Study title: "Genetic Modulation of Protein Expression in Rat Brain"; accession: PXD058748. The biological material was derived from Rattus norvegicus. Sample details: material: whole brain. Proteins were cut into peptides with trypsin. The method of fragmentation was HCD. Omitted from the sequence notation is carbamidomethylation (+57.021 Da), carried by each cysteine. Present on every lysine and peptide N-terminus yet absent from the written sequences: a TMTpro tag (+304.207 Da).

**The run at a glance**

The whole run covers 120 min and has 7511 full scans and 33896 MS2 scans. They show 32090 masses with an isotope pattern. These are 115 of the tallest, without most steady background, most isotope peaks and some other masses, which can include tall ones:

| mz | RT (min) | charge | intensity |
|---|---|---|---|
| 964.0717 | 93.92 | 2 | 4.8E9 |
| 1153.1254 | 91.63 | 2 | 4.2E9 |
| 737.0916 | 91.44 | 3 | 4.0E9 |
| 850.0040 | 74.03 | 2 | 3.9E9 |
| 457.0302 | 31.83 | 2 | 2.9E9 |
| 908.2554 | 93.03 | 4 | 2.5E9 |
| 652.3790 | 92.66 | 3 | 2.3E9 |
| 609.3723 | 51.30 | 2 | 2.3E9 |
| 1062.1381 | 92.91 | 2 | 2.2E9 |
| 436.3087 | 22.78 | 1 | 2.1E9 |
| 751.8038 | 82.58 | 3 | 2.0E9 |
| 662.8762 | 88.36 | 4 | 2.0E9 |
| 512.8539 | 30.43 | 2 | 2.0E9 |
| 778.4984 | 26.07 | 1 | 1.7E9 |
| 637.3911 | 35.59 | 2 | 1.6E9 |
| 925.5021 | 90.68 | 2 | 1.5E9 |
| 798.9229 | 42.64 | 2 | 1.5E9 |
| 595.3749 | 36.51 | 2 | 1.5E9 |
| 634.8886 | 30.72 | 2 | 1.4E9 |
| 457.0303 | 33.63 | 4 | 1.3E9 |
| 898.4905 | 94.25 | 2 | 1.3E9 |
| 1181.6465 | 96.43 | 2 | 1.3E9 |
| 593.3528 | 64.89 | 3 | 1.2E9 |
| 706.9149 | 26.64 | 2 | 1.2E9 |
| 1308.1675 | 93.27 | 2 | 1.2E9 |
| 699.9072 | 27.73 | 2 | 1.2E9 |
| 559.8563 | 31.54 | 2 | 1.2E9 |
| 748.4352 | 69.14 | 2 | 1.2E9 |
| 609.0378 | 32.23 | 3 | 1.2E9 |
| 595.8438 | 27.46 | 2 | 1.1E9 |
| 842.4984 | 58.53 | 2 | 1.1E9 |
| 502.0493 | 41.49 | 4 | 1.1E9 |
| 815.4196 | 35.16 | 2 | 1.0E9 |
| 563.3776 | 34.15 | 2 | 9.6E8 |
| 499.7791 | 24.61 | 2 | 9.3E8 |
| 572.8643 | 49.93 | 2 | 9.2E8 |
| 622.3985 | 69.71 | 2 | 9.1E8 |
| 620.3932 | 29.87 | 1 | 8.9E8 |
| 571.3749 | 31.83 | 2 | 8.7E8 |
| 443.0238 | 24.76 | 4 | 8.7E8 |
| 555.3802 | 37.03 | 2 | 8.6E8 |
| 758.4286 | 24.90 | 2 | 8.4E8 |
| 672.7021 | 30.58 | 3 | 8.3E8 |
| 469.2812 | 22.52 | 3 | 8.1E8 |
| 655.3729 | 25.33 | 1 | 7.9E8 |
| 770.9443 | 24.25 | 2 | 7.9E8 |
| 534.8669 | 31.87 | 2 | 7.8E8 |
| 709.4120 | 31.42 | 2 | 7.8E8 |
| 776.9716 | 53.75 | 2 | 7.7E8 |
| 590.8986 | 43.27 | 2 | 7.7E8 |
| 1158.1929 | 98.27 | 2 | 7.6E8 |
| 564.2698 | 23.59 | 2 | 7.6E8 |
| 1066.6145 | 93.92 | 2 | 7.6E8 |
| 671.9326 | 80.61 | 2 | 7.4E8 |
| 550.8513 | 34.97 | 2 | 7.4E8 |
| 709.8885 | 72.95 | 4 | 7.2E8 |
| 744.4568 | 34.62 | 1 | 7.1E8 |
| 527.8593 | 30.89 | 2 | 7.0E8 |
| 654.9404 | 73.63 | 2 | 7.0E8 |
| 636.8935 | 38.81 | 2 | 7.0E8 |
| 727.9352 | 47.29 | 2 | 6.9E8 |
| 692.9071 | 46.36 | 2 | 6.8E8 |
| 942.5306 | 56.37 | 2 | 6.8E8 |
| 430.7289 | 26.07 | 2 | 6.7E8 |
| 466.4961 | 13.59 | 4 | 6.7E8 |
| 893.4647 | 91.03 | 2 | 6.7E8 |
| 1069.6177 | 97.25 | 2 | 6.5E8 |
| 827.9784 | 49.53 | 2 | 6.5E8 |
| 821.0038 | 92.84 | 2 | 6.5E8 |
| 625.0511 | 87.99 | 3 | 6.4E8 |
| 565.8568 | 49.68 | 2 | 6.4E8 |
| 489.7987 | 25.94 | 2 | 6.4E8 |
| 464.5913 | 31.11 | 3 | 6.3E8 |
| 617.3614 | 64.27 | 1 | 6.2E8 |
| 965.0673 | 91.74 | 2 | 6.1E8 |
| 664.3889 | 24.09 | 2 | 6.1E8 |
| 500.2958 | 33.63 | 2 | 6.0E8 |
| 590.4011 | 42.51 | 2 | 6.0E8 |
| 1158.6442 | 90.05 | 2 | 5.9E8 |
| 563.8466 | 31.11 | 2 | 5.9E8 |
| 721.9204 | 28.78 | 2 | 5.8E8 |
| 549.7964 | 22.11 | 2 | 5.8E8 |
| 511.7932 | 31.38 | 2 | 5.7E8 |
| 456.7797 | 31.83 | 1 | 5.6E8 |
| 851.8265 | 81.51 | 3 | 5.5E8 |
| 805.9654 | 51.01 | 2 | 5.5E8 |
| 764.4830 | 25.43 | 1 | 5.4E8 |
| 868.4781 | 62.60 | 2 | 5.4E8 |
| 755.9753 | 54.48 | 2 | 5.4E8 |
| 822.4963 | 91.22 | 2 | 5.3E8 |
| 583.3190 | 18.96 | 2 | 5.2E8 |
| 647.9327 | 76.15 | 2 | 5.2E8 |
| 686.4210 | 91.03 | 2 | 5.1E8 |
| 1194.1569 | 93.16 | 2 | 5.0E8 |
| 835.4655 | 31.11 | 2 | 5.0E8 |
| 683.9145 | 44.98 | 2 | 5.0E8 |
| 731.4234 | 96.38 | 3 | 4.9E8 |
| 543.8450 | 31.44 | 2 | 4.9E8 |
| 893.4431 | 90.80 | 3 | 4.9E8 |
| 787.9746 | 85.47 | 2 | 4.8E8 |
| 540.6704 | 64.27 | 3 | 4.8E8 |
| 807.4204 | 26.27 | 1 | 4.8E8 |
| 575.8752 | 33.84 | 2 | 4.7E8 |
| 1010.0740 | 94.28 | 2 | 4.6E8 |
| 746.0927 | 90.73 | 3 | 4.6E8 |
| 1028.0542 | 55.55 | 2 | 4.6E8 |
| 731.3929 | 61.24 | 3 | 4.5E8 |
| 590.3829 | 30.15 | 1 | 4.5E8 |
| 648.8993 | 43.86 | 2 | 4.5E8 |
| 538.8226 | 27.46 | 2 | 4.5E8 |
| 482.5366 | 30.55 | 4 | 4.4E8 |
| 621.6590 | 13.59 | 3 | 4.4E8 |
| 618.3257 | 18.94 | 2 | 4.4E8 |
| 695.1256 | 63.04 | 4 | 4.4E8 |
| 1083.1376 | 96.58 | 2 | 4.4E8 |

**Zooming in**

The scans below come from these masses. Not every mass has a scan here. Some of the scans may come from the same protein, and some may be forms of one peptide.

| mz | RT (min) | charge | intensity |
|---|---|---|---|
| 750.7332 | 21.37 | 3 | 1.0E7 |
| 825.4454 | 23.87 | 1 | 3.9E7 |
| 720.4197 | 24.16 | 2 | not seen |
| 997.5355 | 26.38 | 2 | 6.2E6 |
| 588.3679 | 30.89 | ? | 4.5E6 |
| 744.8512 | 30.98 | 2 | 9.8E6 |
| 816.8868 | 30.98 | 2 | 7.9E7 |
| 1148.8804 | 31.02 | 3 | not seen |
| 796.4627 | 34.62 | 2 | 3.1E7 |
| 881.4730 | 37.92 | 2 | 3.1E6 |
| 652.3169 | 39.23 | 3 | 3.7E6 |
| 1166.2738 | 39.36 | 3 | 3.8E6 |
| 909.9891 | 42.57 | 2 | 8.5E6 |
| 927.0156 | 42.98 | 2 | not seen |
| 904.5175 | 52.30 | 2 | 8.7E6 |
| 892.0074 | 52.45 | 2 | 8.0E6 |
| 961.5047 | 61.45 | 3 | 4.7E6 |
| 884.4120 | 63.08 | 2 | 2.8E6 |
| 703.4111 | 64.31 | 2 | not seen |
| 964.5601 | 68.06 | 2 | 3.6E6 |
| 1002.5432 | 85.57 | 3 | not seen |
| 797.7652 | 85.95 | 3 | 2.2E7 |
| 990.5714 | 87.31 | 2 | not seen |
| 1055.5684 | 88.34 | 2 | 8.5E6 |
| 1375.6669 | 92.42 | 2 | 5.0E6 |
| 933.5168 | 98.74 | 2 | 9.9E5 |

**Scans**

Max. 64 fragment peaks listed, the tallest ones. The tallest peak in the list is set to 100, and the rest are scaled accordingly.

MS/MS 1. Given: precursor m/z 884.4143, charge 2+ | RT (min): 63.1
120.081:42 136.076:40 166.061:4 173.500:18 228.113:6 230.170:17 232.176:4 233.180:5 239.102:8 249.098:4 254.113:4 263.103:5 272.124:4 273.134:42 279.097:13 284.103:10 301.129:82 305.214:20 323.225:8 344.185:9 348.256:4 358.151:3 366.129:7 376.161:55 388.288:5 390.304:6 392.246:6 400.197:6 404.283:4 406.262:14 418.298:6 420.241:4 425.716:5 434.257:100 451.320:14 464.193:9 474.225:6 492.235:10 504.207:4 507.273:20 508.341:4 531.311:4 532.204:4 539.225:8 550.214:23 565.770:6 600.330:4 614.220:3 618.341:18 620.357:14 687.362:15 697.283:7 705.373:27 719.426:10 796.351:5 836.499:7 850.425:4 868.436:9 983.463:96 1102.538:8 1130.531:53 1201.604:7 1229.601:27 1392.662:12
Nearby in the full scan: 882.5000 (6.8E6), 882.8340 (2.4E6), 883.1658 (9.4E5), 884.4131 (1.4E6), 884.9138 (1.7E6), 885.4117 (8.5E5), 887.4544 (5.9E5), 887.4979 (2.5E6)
Call: EPSSYDFVYHYG [0.99]
Protein: Engulfment and cell motility 2 (Elmo2, A0A8I6G6K9)
Fragment annotation: 434.26 b1 | 983.46 b6 | 301.13 internal YH | 376.16 y3 | 1130.53 b7 | 120.08 imm. F | 273.13 internal YH-CO | 136.08 imm. Y | 1229.60 b8 | 705.37 b4 | 550.21 internal PSSYD | 305.21 cleaved tag | 618.34 b3 | 687.36 b4-H2O | 406.26 a1 | 279.10 internal YD | 1392.66 b9 | 464.19 internal YHY | 868.44 b5 | 1102.54 a7 | 539.23 y4 | 239.10 y2 | 1201.60 a8 | 697.28 internal PSSYDF | 366.13 internal SYD | 400.20 internal VYH | 263.10 internal DF | 600.33 b3-H2O | 531.31 b2 | 850.43 b5-H2O | 272.12 internal PSS | 254.11 internal PSS-H2O | 358.15 y3-H2O

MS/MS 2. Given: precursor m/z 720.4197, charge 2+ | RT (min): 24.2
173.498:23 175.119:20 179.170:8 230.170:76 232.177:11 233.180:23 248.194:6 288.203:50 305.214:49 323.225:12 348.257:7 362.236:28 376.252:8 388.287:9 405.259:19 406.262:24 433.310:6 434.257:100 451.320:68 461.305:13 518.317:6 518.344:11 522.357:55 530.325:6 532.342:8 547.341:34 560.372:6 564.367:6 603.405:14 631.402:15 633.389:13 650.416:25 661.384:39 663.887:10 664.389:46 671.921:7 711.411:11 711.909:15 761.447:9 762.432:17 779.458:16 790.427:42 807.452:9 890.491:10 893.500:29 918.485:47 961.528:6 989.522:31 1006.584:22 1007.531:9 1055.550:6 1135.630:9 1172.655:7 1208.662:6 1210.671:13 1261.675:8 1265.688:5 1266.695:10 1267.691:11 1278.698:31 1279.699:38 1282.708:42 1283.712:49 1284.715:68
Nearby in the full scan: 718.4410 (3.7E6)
Call: ELNEQAK [0.98]
Protein: Bridge-like lipid transfer protein family member 1 (Bltp1, F1LVK0)
Fragment annotation: 434.26 b1 | 451.32 y1 | 522.36 y2 | 305.21 cleaved tag | 918.49 b5 | 790.43 b4 | 661.38 b3 | 547.34 b2 | 989.52 b6 | 893.50 y5 | 650.42 y3 | 406.26 a1 | 1006.58 y6 | 762.43 y4-NH3 | 779.46 y4 | 711.91 parent-NH3++ | 633.39 a3 | 711.41 parent-H2O++ | 890.49 a5 | 761.45 y4-H2O | 961.53 a6 | 433.31 y1-H2O

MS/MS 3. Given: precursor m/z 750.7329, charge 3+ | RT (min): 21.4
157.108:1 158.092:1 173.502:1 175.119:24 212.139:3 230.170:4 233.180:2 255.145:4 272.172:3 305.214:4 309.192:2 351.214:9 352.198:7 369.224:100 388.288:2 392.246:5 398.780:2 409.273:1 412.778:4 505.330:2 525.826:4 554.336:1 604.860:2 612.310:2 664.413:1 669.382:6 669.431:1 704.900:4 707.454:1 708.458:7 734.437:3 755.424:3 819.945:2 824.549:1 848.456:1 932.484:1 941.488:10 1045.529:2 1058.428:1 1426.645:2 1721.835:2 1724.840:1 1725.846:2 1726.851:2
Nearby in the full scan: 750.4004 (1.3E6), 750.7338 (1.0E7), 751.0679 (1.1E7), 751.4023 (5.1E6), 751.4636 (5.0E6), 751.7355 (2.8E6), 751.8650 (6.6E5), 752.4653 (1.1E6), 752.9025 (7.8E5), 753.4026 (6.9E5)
Call: SKPEGTEATEGADPPR [0.99]
Protein: Voltage-dependent N-type calcium channel subunit alpha-1B (Cacna1b, Q02294)
Fragment annotation: 369.22 y3 | 175.12 y1 | 941.49 b13++ | 351.21 y3-H2O | 352.20 y3-NH3 | 669.38 b7++ | 392.25 b1 | 412.78 b2++ | 704.90 b8++ | 305.21 cleaved tag | 525.83 b4++ | 255.15 y2-NH3 | 755.42 b9++ | 272.17 y2 | 1426.65 y14 | 819.95 b10++ | 612.31 y6 | 604.86 b6++ | 848.46 b11++ | 932.48 b13-H2O++ | 158.09 y1-NH3 | 824.55 b2 | 554.34 b5++ | 157.11 y1-H2O

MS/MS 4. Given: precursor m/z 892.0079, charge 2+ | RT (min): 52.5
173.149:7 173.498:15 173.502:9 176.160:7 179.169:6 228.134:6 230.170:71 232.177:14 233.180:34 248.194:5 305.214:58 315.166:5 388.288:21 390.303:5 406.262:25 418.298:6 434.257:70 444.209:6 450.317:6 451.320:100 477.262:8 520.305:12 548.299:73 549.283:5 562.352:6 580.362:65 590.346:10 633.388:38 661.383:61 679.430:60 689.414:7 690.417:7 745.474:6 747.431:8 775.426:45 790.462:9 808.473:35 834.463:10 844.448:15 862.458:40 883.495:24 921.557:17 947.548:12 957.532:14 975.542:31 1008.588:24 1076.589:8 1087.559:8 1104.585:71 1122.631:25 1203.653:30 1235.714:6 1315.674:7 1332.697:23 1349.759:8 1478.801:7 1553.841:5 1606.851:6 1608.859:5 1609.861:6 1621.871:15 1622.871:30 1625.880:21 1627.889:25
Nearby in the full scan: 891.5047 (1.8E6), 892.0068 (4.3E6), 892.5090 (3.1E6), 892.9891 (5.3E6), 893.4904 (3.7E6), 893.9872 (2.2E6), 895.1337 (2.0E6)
Call: ENINSLEVEK [0.99]
Protein: Pinin (Pnn, D3ZAY8)
Fragment annotation: 451.32 y1 | 548.30 b2 | 1104.59 b7 | 434.26 b1 | 580.36 y2 | 661.38 b3 | 679.43 y3 | 305.21 cleaved tag | 775.43 b4 | 862.46 b5 | 633.39 a3 | 808.47 y4 | 975.54 b6 | 1203.65 b8 | 406.26 a1 | 1122.63 y7 | 1008.59 y6 | 883.50 parent-NH3++ | 1332.70 b9 | 921.56 y5 | 844.45 b5-H2O | 957.53 b6-H2O | 520.31 a2 | 947.55 a6 | 834.46 a5 | 790.46 y4-H2O | 747.43 a4 | 1349.76 y9 | 1087.56 b7-NH3 | 1076.59 a7 | 1315.67 b9-NH3 | 228.13 internal NI | 444.21 internal NSLE | 1235.71 y8 | 562.35 y2-H2O | 315.17 internal INS

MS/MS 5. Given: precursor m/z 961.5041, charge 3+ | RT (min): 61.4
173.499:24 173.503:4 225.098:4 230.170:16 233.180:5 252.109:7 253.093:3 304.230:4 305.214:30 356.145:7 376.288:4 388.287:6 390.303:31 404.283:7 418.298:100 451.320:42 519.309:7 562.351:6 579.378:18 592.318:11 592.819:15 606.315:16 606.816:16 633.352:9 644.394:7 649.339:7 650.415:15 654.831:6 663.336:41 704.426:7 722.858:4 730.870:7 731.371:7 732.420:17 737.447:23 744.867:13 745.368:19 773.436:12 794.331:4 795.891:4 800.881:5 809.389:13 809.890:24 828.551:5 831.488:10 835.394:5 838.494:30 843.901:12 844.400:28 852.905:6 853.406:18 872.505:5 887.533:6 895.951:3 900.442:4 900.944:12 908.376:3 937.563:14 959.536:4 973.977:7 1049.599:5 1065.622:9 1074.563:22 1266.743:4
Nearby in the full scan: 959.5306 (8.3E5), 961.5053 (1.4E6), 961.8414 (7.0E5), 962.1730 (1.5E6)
Call: IPEEVSDHNYESIQVTSAQK [0.99]
Protein: Delta(3,5)-Delta(2,4)-dienoyl-CoA isomerase, mitochondrial (Ech1, Q62651)
Fragment annotation: 418.30 b1 | 451.32 y1 | 663.34 b9++ | 390.30 a1 | 838.49 y5 | 305.21 cleaved tag | 809.89 b11++ iso1 | 737.45 y4 | 1074.56 b7 | 745.37 b10++ iso1 | 579.38 y2 | 606.82 b8++ iso1 | 606.32 b8++ | 650.42 y3 | 937.56 y6 | 809.39 b11++ | 744.87 b10++ | 843.90 b12-H2O++ | 773.44 b4 | 1065.62 y7 | 356.15 internal PEE | 252.11 internal HN | 644.39 b3 | 562.35 y2-NH3 | 852.91 b12++ | 800.88 b11-NH3++ | 872.51 b5 | 225.10 internal DH-CO | 959.54 b6 | 900.44 b13-H2O++ | 253.09 internal DH

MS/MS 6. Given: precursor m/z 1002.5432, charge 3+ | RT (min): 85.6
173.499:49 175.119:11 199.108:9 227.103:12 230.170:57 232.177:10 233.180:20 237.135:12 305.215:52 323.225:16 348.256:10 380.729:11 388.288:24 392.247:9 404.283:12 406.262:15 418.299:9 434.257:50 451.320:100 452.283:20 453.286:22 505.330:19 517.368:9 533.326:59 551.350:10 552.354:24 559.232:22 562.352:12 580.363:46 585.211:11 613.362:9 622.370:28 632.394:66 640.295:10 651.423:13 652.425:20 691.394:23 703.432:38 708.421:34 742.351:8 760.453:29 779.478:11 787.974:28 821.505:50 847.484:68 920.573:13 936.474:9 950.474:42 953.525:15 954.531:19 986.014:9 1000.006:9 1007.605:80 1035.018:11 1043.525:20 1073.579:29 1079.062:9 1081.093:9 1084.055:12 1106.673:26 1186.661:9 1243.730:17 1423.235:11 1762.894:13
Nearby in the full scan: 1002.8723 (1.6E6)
Call: EVVAGSPELGQDFEHVSVLQEK [0.99]
Protein: Spectrin, beta, non-erythrocytic 4 (Sptbn4, A0A0G2K677)
Fragment annotation: 451.32 y1 | 1007.61 y6 | 847.48 b6 | 632.39 b3 | 533.33 b2 | 305.22 cleaved tag | 434.26 b1 | 821.51 y4 | 580.36 y2 | 950.47 b15++ | 703.43 b4 | 708.42 y3 | 760.45 b5 | 1073.58 b8 | 622.37 y8++ | 1106.67 y7 | 691.39 y3-NH3 | 1043.53 b17++ | 505.33 a2 | 1243.73 y8 | 406.26 a1 | 920.57 y5 | 1762.89 b14 | 227.10 internal PE | 1084.06 b18-H2O++ | 562.35 y2-H2O | 237.14 internal HV | 1035.02 b17-NH3++ | 640.30 internal PELGQD | 1000.01 b16++ | 613.36 y8-H2O++ | 199.11 internal PE-CO | 1186.66 b9

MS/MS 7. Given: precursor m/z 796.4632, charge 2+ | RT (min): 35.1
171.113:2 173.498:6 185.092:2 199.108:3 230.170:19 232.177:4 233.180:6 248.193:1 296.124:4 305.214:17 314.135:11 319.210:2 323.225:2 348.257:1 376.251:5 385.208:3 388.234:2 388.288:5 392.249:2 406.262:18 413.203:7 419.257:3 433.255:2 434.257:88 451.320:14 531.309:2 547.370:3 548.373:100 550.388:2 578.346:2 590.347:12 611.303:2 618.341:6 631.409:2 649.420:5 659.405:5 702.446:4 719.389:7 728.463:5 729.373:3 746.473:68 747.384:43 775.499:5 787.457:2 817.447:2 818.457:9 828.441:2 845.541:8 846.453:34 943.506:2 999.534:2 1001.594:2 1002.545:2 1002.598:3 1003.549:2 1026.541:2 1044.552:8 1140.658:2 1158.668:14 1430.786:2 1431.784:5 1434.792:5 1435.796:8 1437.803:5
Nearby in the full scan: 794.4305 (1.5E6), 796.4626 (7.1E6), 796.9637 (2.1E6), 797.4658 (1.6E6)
Call: EPSEVPTPK [0.99]
Protein: High mobility group protein HMG-I/HMG-Y (Hmga1, Q8K585)
Fragment annotation: 548.37 y2 | 434.26 b1 | 746.47 y4 | 747.38 b4 | 846.45 b5 | 406.26 a1 | 305.21 cleaved tag | 451.32 y1 | 1158.67 y8 | 590.35 a3 | 314.14 internal PSE | 818.46 a5 | 845.54 y5 | 1044.55 b7 | 413.20 internal PSEV | 719.39 a4 | 618.34 b3 | 649.42 y3 | 728.46 y4-H2O | 296.12 internal PSE-H2O | 199.11 internal PT | 729.37 b4-H2O | 787.46 parent-H2O++ | 611.30 internal PSEVPT | 943.51 b6 | 1026.54 b7-H2O | 531.31 b2 | 185.09 internal PS | 828.44 b5-H2O | 1140.66 y8-H2O | 631.41 y3-H2O | 171.11 internal PT-CO

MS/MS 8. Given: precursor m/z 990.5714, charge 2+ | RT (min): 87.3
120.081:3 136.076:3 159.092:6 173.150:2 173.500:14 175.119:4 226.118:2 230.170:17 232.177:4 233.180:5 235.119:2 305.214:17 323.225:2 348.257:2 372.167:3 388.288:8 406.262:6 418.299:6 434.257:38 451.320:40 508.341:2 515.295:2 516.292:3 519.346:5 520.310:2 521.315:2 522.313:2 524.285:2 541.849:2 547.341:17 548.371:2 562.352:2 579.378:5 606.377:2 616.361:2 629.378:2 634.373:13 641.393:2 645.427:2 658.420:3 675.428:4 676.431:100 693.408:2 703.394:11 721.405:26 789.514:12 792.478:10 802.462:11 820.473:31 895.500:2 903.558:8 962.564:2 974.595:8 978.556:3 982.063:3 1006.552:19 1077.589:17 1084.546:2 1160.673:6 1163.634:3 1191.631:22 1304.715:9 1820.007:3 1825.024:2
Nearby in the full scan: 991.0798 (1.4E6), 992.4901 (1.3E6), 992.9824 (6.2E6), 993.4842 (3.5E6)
Call: EISSVWANLPQK [0.99]
Protein: Voltage-dependent N-type calcium channel subunit alpha-1B (Cacna1b, Q02294)
Fragment annotation: 676.43 y3 | 451.32 y1 | 434.26 b1 | 820.47 b5 | 721.41 b4 | 1191.63 b8 | 1006.55 b6 | 547.34 b2 | 305.21 cleaved tag | 1077.59 b7 | 634.37 b3 | 789.51 y4 | 802.46 b5-H2O | 703.39 b4-H2O | 792.48 a5 | 1304.72 b9 | 974.60 y6 | 903.56 y5 | 406.26 a1 | 159.09 imm. W | 1160.67 y7 | 579.38 y2 | 519.35 a2 | 372.17 internal WAN | 982.06 parent-NH3++ | 1163.63 a8 | 658.42 y3-H2O | 978.56 a6 | 606.38 a3 | 562.35 y2-NH3 | 616.36 b3-H2O | 226.12 internal PQ | 693.41 a4

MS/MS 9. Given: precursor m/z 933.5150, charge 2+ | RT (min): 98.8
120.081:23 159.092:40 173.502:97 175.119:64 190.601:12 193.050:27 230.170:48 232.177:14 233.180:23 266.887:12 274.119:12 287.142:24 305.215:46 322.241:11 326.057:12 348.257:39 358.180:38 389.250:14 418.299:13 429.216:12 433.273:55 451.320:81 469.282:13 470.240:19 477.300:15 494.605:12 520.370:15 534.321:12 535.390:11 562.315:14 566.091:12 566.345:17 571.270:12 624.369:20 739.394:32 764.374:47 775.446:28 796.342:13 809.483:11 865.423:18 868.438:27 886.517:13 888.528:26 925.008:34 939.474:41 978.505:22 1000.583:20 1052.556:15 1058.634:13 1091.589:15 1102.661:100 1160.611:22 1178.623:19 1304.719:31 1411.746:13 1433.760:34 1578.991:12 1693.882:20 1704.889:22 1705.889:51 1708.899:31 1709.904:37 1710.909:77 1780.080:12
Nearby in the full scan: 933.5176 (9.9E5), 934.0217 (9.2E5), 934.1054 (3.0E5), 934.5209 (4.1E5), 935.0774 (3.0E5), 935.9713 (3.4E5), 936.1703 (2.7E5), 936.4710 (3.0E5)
Call: QESDTLLSWILTR [0.99]
Protein: C2 calcium-dependent domain containing 2 (C2cd2, A6IQH6)
Fragment annotation: 1102.66 y9 | 175.12 y1 | 433.27 b1 | 764.37 b4 | 305.22 cleaved tag | 159.09 imm. W | 1433.76 y12 | 925.01 parent-NH3++ | 1304.72 y11 | 775.45 y6 | 888.53 y7 | 978.51 b6 | 1160.61 b8-H2O | 1178.62 b8 | 865.42 b5 | 1091.59 b7 | 562.32 b2 | 389.25 y3 | 534.32 a2

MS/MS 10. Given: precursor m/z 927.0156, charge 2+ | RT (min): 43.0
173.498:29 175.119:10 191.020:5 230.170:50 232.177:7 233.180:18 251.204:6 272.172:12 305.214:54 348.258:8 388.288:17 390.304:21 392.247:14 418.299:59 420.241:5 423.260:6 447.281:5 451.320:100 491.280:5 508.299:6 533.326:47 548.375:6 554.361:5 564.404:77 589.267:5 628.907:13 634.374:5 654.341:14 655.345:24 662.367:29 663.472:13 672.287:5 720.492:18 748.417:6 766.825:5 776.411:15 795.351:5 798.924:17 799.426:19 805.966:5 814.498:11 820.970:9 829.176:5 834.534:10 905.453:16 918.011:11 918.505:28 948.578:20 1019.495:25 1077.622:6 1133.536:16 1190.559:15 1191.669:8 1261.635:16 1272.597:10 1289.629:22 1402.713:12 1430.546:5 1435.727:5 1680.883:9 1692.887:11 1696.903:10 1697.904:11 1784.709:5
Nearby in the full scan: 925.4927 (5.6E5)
Call: IDENENNGVLK [0.99]
Protein: DDB1- and CUL4-associated factor 8 (Dcaf8, Q5U2M6)
Fragment annotation: 451.32 y1 | 564.40 y2 | 418.30 b1 | 305.21 cleaved tag | 533.33 b2 | 662.37 b3 | 918.51 parent-NH3++ | 1019.50 b6 | 1289.63 b9 | 390.30 a1 | 948.58 y6 | 720.49 y4 | 1133.54 b7 | 905.45 b5 | 1261.64 a9 | 1190.56 b8 | 776.41 b4 | 663.47 y3 | 1402.71 b10 | 918.01 parent-H2O++ | 1272.60 b9-NH3 | 834.53 y5 | 1191.67 y8 | 1077.62 y7 | 748.42 a4 | 634.37 a3 | 1435.73 y10

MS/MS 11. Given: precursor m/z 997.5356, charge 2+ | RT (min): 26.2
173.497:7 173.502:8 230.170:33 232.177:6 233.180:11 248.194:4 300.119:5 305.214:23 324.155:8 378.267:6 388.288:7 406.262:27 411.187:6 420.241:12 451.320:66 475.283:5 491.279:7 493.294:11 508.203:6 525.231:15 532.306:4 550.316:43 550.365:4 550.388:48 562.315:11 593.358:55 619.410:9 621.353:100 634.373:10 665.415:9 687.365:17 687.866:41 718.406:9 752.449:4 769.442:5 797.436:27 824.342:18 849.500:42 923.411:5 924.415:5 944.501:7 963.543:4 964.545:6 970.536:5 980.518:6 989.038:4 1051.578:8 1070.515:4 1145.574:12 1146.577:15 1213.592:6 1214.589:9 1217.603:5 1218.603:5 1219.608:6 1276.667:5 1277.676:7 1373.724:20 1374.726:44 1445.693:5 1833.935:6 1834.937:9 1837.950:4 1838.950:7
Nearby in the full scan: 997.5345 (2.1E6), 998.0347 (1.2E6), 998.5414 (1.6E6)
Call: TSGAPPESNPSDVK [0.99]
Protein: Neurofascin (Nfasc, P97685)
Fragment annotation: 621.35 b4 | 451.32 y1 | 593.36 a4 | 550.39 y2 | 550.32 b3 | 849.50 y5 | 406.26 b1 | 305.21 cleaved tag | 1373.72 y10 | 687.37 y10++ | 525.23 internal PPESN | 1146.58 b9 iso1 | 1145.57 b9 | 493.29 b2 | 665.42 y3 | 718.41 b5 | 324.16 internal PPE | 944.50 b7 | 1277.68 y9 iso1 | 378.27 a1 | 411.19 internal PPES | 1276.67 y9 | 475.28 b2-H2O | 300.12 internal PSD | 963.54 y6 | 752.45 y4 | 532.31 b3-H2O

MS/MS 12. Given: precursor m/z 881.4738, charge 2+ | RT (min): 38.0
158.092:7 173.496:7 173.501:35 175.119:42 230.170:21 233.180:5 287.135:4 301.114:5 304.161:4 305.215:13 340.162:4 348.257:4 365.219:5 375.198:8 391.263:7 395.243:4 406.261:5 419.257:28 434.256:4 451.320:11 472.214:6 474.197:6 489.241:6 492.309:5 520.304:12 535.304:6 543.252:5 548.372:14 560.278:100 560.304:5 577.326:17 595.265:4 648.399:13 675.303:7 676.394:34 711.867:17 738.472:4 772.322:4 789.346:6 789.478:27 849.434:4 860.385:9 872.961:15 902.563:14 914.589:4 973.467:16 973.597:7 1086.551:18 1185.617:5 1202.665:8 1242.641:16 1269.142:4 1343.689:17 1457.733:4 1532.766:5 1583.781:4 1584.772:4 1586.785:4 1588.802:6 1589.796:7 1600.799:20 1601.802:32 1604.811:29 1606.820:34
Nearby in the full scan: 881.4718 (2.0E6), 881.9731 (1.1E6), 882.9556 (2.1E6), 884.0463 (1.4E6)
Call: NTGVILANDANAER [0.99]
Protein: Nucleolar protein 1 (Nop2, D4ACW1)
Fragment annotation: 560.28 y5 | 175.12 y1 | 676.39 b4 | 419.26 b1 | 789.48 b5 | 1086.55 y10 | 1343.69 y13 | 577.33 b3 | 973.47 y9 | 1242.64 y12 | 872.96 parent-NH3++ | 902.56 b6 | 648.40 a4 | 305.22 cleaved tag | 520.30 b2 | 860.39 y8 | 375.20 y3 | 1202.67 b9 | 391.26 a1 | 158.09 y1-NH3 | 675.30 y6 | 973.60 b7 | 472.21 y4-NH3 | 489.24 y4 | 789.35 y7 | 492.31 a2 | 301.11 internal AND | 543.25 y5-NH3 | 1185.62 y11 | 560.30 b3-NH3 | 287.14 y2-NH3 | 772.32 y7-NH3 | 304.16 y2

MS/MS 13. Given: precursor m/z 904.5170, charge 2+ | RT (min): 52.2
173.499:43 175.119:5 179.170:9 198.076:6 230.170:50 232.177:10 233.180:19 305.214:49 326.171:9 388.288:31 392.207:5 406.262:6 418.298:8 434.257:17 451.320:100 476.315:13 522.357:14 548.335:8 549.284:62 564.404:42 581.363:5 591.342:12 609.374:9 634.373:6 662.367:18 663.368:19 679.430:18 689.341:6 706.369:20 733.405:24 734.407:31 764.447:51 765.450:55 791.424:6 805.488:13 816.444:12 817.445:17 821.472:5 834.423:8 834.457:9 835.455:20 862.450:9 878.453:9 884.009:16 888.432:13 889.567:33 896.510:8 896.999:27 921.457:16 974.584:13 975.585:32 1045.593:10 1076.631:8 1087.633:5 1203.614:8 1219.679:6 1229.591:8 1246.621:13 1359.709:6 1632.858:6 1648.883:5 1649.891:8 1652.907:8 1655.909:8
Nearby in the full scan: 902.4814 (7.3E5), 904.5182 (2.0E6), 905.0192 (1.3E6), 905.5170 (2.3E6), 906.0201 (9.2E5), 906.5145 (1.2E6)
Call: EDIATPLPSEK [0.99]
Protein: Bridge-like lipid transfer protein family member 1 (Bltp1, F1LVK0)
Fragment annotation: 451.32 y1 | 549.28 b2 | 764.45 y4 | 305.21 cleaved tag | 733.41 b4 | 662.37 b3 | 434.26 b1 | 974.58 y6 | 816.44 b5-H2O | 834.46 b5 | 406.26 a1 | 634.37 a3

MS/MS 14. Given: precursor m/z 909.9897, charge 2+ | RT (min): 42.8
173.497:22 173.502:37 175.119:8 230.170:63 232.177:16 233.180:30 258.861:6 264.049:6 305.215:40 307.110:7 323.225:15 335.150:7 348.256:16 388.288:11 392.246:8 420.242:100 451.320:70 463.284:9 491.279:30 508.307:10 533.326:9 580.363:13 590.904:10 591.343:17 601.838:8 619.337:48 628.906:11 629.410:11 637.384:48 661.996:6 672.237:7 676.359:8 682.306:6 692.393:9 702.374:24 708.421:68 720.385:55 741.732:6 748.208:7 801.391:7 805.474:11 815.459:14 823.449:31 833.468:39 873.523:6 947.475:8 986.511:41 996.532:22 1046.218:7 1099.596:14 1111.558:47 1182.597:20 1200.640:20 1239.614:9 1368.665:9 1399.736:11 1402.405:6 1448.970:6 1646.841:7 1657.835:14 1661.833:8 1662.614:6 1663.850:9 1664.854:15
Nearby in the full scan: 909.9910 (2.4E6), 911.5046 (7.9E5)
Call: DAQTLYDAGEK [0.99]
Protein: Annexin A3 (Anxa3, P14669)
Fragment annotation: 420.24 b1 | 451.32 y1 | 708.42 y4 | 720.39 b4 | 619.34 b3 | 637.38 y3 | 1111.56 b7 | 986.51 y6 | 305.22 cleaved tag | 833.47 b5 | 823.45 y5 | 491.28 b2 | 702.37 b4-H2O | 996.53 b6 | 1182.60 b8 | 1200.64 y8 | 591.34 a3 | 815.46 b5-H2O | 1099.60 y7 | 580.36 y2 | 805.47 a5 | 1399.74 y10 | 1368.67 b10 | 463.28 a2 | 692.39 a4 | 1239.61 b9 | 392.25 a1

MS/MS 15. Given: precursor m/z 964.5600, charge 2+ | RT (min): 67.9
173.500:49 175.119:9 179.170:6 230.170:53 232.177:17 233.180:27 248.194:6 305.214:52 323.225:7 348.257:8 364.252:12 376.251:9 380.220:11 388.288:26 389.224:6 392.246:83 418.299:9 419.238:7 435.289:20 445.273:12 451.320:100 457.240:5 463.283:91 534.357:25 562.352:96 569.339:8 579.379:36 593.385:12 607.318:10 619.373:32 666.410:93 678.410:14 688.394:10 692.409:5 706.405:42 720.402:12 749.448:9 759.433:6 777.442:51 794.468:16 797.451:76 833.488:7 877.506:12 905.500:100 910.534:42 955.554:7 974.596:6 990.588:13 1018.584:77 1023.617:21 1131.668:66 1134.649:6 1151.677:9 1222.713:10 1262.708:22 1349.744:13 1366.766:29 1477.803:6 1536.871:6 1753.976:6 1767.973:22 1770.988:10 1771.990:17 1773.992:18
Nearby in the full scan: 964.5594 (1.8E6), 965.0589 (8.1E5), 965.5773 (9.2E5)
Call: SAVGSAQLLMSQK [0.99]
Protein: Disks large-associated protein 4 (Dlgap4, P97839) (or a close relative)
Fragment annotation: 905.50 b7 | 451.32 y1 | 562.35 b3 | 666.41 y3 | 463.28 b2 | 392.25 b1 | 1018.58 b8 | 797.45 y4 | 1131.67 b9 | 305.21 cleaved tag | 777.44 b6 | 910.53 y5 | 706.41 b5 | 579.38 y2 | 619.37 b4 | 1366.77 y10 | 534.36 a3 | 1262.71 b10 | 1023.62 y6 | 435.29 a2 | 678.41 a5 | 990.59 a8 | 1349.74 b11 | 877.51 a7 | 364.25 a1 | 445.27 b2-H2O | 688.39 b5-H2O | 1222.71 y8 | 1151.68 y7 | 749.45 a6 | 955.55 parent-H2O++ | 1477.80 b12 | 1536.87 y12 | 759.43 b6-H2O | 1134.65 y7-NH3

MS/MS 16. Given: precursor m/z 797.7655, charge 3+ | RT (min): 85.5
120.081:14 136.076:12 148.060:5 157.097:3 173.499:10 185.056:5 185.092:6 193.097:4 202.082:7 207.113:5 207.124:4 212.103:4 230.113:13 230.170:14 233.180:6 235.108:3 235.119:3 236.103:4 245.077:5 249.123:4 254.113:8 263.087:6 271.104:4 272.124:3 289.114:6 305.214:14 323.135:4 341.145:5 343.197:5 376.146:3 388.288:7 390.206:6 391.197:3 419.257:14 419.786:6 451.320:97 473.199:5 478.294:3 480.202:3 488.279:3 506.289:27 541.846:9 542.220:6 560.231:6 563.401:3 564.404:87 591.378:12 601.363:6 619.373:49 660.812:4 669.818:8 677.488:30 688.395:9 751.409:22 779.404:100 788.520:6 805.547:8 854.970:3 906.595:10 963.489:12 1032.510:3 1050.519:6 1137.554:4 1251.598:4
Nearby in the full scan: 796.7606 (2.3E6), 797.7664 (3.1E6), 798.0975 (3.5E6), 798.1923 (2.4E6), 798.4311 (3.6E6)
Call: NSLCPSSSNSFTQLLK [0.99]
Protein: 26 kDa cell surface protein TAPA-1 (rCG_47614, A6HYA2)
Fragment annotation: 779.40 b4 | 451.32 y1 | 564.40 y2 | 619.37 b3 | 677.49 y3 | 506.29 b2 | 751.41 a4 | 305.21 cleaved tag | 419.26 b1 | 120.08 imm. F | 230.11 internal TQ | 963.49 b6 | 591.38 a3 | 906.60 y5 | 254.11 internal PSS-H2O | 805.55 y4 | 202.08 internal SN | 788.52 y4-NH3 | 1050.52 b7 | 289.11 internal SSN | 185.09 internal PS | 560.23 internal PSSSNS | 601.36 b3-H2O | 343.20 internal TQL | 207.11 internal SF-CO | 473.20 internal PSSSN | 1251.60 b9 | 271.10 internal SSN-H2O | 249.12 internal FT | 1137.55 b8 | 212.10 internal TQ-H2O | 488.28 b2-H2O | 235.11 internal SF | 157.10 internal PS-CO | 478.29 a2 | 1032.51 b7-H2O | 376.15 internal SSSN | 272.12 internal PSS

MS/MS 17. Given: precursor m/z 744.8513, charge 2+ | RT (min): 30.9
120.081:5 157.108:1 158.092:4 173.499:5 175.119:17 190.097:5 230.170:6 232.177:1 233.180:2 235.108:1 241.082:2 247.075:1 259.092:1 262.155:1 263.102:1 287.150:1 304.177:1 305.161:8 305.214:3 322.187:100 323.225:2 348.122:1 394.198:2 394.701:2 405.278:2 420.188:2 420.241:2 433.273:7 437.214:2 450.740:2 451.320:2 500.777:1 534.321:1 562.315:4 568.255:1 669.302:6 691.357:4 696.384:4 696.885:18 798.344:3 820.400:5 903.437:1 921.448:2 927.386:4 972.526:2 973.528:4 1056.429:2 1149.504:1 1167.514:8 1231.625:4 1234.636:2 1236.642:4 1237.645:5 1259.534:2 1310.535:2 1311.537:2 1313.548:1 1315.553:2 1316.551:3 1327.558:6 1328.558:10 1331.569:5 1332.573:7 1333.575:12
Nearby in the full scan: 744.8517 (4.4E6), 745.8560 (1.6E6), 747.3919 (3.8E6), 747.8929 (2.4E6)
Call: QEEETMDFR [0.99]
Protein: RAC-alpha serine/threonine-protein kinase (Akt1, P47196)
Fragment annotation: 322.19 y2 | 175.12 y1 | 305.16 y2-NH3 | 1167.51 b7 | 433.27 b1 | 669.30 y5 | 820.40 b4 | 120.08 imm. F | 158.09 y1-NH3 | 691.36 b3 | 927.39 y7 | 562.32 b2 | 798.34 y6 | 305.21 cleaved tag | 921.45 b5 | 437.21 y3 | 420.19 y3-NH3 | 1056.43 y8 | 405.28 a1 | 241.08 internal EE-H2O | 1149.50 b7-H2O | 235.11 internal DF-CO | 259.09 internal EE | 348.12 internal TMD | 157.11 y1-H2O | 903.44 b5-H2O | 247.08 internal MD | 534.32 a2 | 568.26 y4 | 304.18 y2-H2O | 263.10 internal DF

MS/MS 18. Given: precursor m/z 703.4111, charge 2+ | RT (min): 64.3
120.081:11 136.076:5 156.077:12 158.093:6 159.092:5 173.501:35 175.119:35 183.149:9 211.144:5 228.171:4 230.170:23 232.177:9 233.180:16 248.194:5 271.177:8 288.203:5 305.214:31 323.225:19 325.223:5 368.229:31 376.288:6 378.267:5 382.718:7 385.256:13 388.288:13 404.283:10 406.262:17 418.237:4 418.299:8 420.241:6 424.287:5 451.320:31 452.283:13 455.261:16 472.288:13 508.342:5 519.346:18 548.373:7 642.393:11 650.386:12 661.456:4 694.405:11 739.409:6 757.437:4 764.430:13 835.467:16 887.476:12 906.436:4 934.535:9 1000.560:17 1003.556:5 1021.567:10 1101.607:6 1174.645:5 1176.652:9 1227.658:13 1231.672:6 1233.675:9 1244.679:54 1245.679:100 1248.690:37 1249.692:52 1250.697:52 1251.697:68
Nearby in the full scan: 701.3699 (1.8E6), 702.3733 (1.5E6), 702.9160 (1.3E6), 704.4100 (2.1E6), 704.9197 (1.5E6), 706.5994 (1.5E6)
Call: TLMNAVSPLR [0.99]
Protein: WASH complex subunit 5 (Washc5, A0A8I6AFP0)
Fragment annotation: 175.12 y1 | 368.23 y3-NH3 | 305.21 cleaved tag | 519.35 b2 | 406.26 b1 | 1000.56 y9 | 835.47 b5 | 455.26 y4-NH3 | 385.26 y3 | 472.29 y4 | 764.43 b4 | 650.39 b3 | 887.48 y8 | 642.39 y6 | 694.41 parent-H2O++ | 1021.57 b7 | 934.54 b6 | 271.18 y2-NH3 | 739.41 y7-NH3 | 158.09 y1-NH3 | 378.27 a1 | 288.20 y2 | 1003.56 b7-H2O

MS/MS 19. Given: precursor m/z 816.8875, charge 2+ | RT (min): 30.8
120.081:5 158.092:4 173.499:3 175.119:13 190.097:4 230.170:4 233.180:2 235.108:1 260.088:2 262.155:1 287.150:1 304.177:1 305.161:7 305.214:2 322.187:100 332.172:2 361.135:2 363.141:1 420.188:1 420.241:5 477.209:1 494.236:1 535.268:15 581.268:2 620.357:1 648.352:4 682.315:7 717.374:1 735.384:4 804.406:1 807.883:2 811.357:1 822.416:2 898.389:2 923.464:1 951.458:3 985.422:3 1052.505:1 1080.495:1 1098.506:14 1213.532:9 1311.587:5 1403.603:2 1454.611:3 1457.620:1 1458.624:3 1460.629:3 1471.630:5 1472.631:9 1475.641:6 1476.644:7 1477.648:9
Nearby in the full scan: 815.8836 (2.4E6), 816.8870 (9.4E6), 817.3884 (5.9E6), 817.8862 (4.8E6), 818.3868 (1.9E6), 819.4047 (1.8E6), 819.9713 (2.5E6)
Call: DDISSETSGDFR [0.99]
Protein: Annexin A3 (Anxa3, P14669)
Fragment annotation: 322.19 y2 | 535.27 b2 | 1098.51 y10 | 175.12 y1 | 1213.53 y11 | 305.16 y2-NH3 | 682.32 y6 | 420.24 b1 | 1311.59 b10 | 120.08 imm. F | 648.35 b3 | 158.09 y1-NH3 | 735.38 b4 | 985.42 y9 | 951.46 b6 | 581.27 y5 | 305.21 cleaved tag | 822.42 b5 | 260.09 internal SGD | 807.88 parent-H2O++ | 898.39 y8 | 361.14 internal TSGD | 804.41 b5-H2O | 717.37 b4-H2O | 923.46 a6 | 494.24 y4 | 1052.51 b7 | 420.19 y3-NH3 | 477.21 y4-NH3 | 304.18 y2-H2O | 1080.50 y10-H2O | 811.36 y7 | 620.36 a3

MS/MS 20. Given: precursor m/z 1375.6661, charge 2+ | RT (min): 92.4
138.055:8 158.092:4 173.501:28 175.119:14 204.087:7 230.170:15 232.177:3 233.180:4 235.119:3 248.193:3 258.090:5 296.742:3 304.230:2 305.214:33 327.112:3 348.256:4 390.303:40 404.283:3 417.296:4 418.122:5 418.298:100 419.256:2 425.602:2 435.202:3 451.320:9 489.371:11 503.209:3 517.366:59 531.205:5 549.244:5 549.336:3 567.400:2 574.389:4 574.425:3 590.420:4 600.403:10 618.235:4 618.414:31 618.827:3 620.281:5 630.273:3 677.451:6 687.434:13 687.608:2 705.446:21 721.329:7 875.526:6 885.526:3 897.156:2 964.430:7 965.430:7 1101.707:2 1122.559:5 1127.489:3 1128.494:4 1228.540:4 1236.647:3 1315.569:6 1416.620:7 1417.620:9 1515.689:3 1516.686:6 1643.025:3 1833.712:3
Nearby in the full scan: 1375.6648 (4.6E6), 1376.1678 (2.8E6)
Call: LVTSPCCIVTSTYGWTANMER [0.99]
Protein: Heat shock protein HSP 90-alpha (Hsp90aa1, P82995)
Fragment annotation: 418.30 b1 | 517.37 b2 | 390.30 a1 | 305.21 cleaved tag | 618.41 b3 | 705.45 b4 | 175.12 y1 | 687.43 b4-H2O | 489.37 a2 | 600.40 b3-H2O | 1417.62 y12 iso1 | 965.43 y8 iso1 | 1416.62 y12 | 964.43 y8 | 721.33 y6 | 677.45 a4 | 1315.57 y11 | 620.28 y5 | 549.24 y4 | 531.21 internal PCCI | 258.09 internal PC | 418.12 internal PCC | 1122.56 b7 | 590.42 a3 | 1128.49 y9 iso1 | 158.09 y1-NH3 | 1228.54 y10 | 435.20 y3 | 630.27 internal PCCIV | 1127.49 y9 | 1515.69 y13

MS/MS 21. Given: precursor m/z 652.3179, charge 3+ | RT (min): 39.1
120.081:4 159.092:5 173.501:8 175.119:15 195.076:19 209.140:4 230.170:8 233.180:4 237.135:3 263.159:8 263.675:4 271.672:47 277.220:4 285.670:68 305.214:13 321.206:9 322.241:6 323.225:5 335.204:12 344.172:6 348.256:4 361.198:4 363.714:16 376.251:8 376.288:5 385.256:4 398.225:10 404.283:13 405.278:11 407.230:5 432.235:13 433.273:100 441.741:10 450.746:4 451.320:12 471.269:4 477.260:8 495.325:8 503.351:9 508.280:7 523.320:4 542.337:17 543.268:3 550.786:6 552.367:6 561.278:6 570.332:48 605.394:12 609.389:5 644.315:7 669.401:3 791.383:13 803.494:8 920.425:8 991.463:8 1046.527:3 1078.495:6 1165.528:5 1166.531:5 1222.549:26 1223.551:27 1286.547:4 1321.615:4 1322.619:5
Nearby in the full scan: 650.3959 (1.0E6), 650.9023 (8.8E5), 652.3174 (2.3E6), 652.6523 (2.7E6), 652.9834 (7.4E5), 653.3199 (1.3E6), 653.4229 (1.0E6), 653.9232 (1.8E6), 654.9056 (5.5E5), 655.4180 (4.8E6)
Call: QHVGSSAEFM(+15.99)EAWR [0.99]
Protein: Calretinin (Calb2, P47728)
Fragment annotation: 433.27 b1 | 285.67 b2++ | 570.33 b2 | 1223.55 y11-CH4SO iso1 | 1222.55 y11-CH4SO | 542.34 a2 | 363.71 b4++ | 175.12 y1 | 305.21 cleaved tag | 432.24 y3 | 791.38 y6-CH4SO | 335.20 b3++ | 405.28 a1 | 441.74 b6-H2O++ | 398.23 b5-H2O++ | 477.26 b7-H2O++ | 920.43 y7-CH4SO | 991.46 y8-CH4SO | 644.32 y5-CH4SO | 561.28 y4 | 1078.50 y9-CH4SO | 344.17 y2-NH3 | 550.79 b8++ | 407.23 b5++ | 1322.62 y12-CH4SO iso1 | 159.09 imm. W | 1166.53 y10-CH4SO iso1 | 1165.53 y10-CH4SO | 209.14 internal HV-CO | 450.75 b6++ | 361.20 y2 | 1321.62 y12-CH4SO | 1286.55 y11 | 120.08 imm. F | 543.27 y4-H2O | 669.40 b3 | 237.14 internal HV

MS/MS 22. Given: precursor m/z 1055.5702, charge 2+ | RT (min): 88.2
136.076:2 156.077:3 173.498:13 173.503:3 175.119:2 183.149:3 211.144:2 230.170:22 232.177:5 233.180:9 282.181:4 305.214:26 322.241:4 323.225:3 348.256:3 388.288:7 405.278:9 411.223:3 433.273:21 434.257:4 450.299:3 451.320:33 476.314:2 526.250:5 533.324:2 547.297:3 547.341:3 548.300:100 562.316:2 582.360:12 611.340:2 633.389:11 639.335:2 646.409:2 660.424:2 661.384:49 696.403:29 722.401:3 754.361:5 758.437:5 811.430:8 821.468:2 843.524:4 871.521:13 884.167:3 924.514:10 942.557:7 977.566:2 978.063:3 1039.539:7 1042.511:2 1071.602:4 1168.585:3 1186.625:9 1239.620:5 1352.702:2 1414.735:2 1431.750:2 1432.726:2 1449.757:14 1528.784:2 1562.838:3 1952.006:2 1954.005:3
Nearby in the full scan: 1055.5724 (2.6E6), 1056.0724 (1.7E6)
Call: QDLPLAEDLDNMK [0.99]
Protein: Voltage-dependent P/Q-type calcium channel subunit alpha-1A (Cacna1a, P54282)
Fragment annotation: 548.30 b2 | 661.38 b3 | 451.32 y1 | 696.40 y3 | 305.21 cleaved tag | 433.27 b1 | 1449.76 y10 | 871.52 b5 | 582.36 y2 | 633.39 a3 | 924.51 y5 | 1186.63 b8 | 405.28 a1 | 811.43 y4 | 1039.54 y6 | 942.56 b6 | 758.44 b4 | 526.25 internal PLAED | 1239.62 y8 | 843.52 a5 | 1071.60 b7 | 282.18 internal PLA | 183.15 internal LP-CO | 411.22 internal PLAE | 1562.84 y11 | 1168.59 y7 | 211.14 internal LP | 1414.74 b10 | 639.34 internal PLAEDL | 1528.78 b11 | 1352.70 y9 | 1432.73 y10-NH3 | 1431.75 y10-H2O

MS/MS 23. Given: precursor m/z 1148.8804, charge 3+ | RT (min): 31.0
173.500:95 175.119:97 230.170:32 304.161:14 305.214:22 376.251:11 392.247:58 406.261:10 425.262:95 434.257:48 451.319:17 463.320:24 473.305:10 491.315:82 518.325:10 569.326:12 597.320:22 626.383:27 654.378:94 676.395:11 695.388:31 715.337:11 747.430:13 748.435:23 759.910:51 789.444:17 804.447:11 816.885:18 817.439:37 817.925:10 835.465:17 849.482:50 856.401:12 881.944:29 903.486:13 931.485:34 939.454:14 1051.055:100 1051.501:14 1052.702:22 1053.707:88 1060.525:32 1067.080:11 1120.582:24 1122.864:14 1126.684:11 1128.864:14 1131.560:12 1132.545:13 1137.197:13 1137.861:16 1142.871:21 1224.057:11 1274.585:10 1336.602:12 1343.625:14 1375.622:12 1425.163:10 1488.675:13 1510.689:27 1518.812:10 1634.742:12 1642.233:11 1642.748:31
Call: EYVNSTSEESHDEDEIRPVQQQDLHR [0.99]
Protein: Outer mitochondrial transmembrane helix translocase (Atad1, Q505J9)
Fragment annotation: 175.12 y1 | 425.26 y3 | 759.91 y12++ | 434.26 b1 | 695.39 y11++ | 881.94 y14++ | 1510.69 b23++ | 1120.58 y9 | 305.21 cleaved tag | 597.32 b2 | 1142.87 parent-H2O+++ | 1051.50 y17++ | 1343.63 b9 | 939.45 y15++ | 569.33 a2 | 1224.06 y20++ | 1518.81 y12 | 406.26 a1 | 1274.59 y21++

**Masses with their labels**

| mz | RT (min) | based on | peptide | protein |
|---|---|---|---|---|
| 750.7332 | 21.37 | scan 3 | SKPEGTEATEGADPPR | Cacna1b |
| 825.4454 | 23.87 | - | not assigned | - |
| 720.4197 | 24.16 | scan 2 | ELNEQAK | Bltp1 |
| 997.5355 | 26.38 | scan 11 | TSGAPPESNPSDVK | Nfasc |
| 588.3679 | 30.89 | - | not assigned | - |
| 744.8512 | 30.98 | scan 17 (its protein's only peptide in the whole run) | QEEETMDFR | Akt1 (rests on one peptide) |
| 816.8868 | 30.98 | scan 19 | DDISSETSGDFR | Anxa3 |
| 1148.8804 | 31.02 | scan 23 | EYVNSTSEESHDEDEIRPVQQQDLHR | Atad1 |
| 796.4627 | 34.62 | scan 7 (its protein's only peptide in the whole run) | EPSEVPTPK | Hmga1 (rests on one peptide) |
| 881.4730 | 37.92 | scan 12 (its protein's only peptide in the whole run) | NTGVILANDANAER | Nop2 (rests on one peptide) |
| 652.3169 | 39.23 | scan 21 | QHVGSSAEFM(+15.99)EAWR | Calb2 |
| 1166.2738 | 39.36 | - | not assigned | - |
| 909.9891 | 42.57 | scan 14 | DAQTLYDAGEK | Anxa3 |
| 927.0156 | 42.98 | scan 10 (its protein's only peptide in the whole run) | IDENENNGVLK | Dcaf8 (rests on one peptide) |
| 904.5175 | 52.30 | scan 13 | EDIATPLPSEK | Bltp1 |
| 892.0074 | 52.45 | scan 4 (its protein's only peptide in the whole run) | ENINSLEVEK | Pnn (rests on one peptide) |
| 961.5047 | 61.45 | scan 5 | IPEEVSDHNYESIQVTSAQK | Ech1 |
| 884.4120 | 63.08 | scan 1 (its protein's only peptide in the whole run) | EPSSYDFVYHYG | Elmo2 (rests on one peptide) |
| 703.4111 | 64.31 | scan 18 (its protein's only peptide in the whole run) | TLMNAVSPLR | Washc5 (rests on one peptide) |
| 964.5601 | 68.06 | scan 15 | SAVGSAQLLMSQK | Dlgap4 (or a close relative) |
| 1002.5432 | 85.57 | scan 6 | EVVAGSPELGQDFEHVSVLQEK | Sptbn4 |
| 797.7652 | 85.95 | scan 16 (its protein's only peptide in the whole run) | NSLCPSSSNSFTQLLK | 26 kDa cell surface protein TAPA-1 (A6HYA2) (rests on one peptide) |
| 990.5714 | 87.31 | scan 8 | EISSVWANLPQK | Cacna1b |
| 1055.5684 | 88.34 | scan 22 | QDLPLAEDLDNMK | Cacna1a |
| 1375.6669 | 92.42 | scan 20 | LVTSPCCIVTSTYGWTANMER | Hsp90aa1 |
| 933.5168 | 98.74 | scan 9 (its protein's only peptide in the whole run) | QESDTLLSWILTR | C2cd2 (rests on one peptide) |

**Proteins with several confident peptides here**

- Scans 2 and 13: 2 peptides of Bridge-like lipid transfer protein family member 1 (Bltp1, F1LVK0). These scans cover residues 2922-2932 and 3595-3601 of its 5042 residues.
- Scans 3 and 8: 2 peptides of Voltage-dependent N-type calcium channel subunit alpha-1B (Cacna1b, Q02294). These scans cover residues 835-850 and 1824-1835 of its 2336 residues.
- Scans 14 and 19: 2 peptides of Annexin A3 (Anxa3, P14669). These scans cover residues 143-154 and 179-189 of its 324 residues.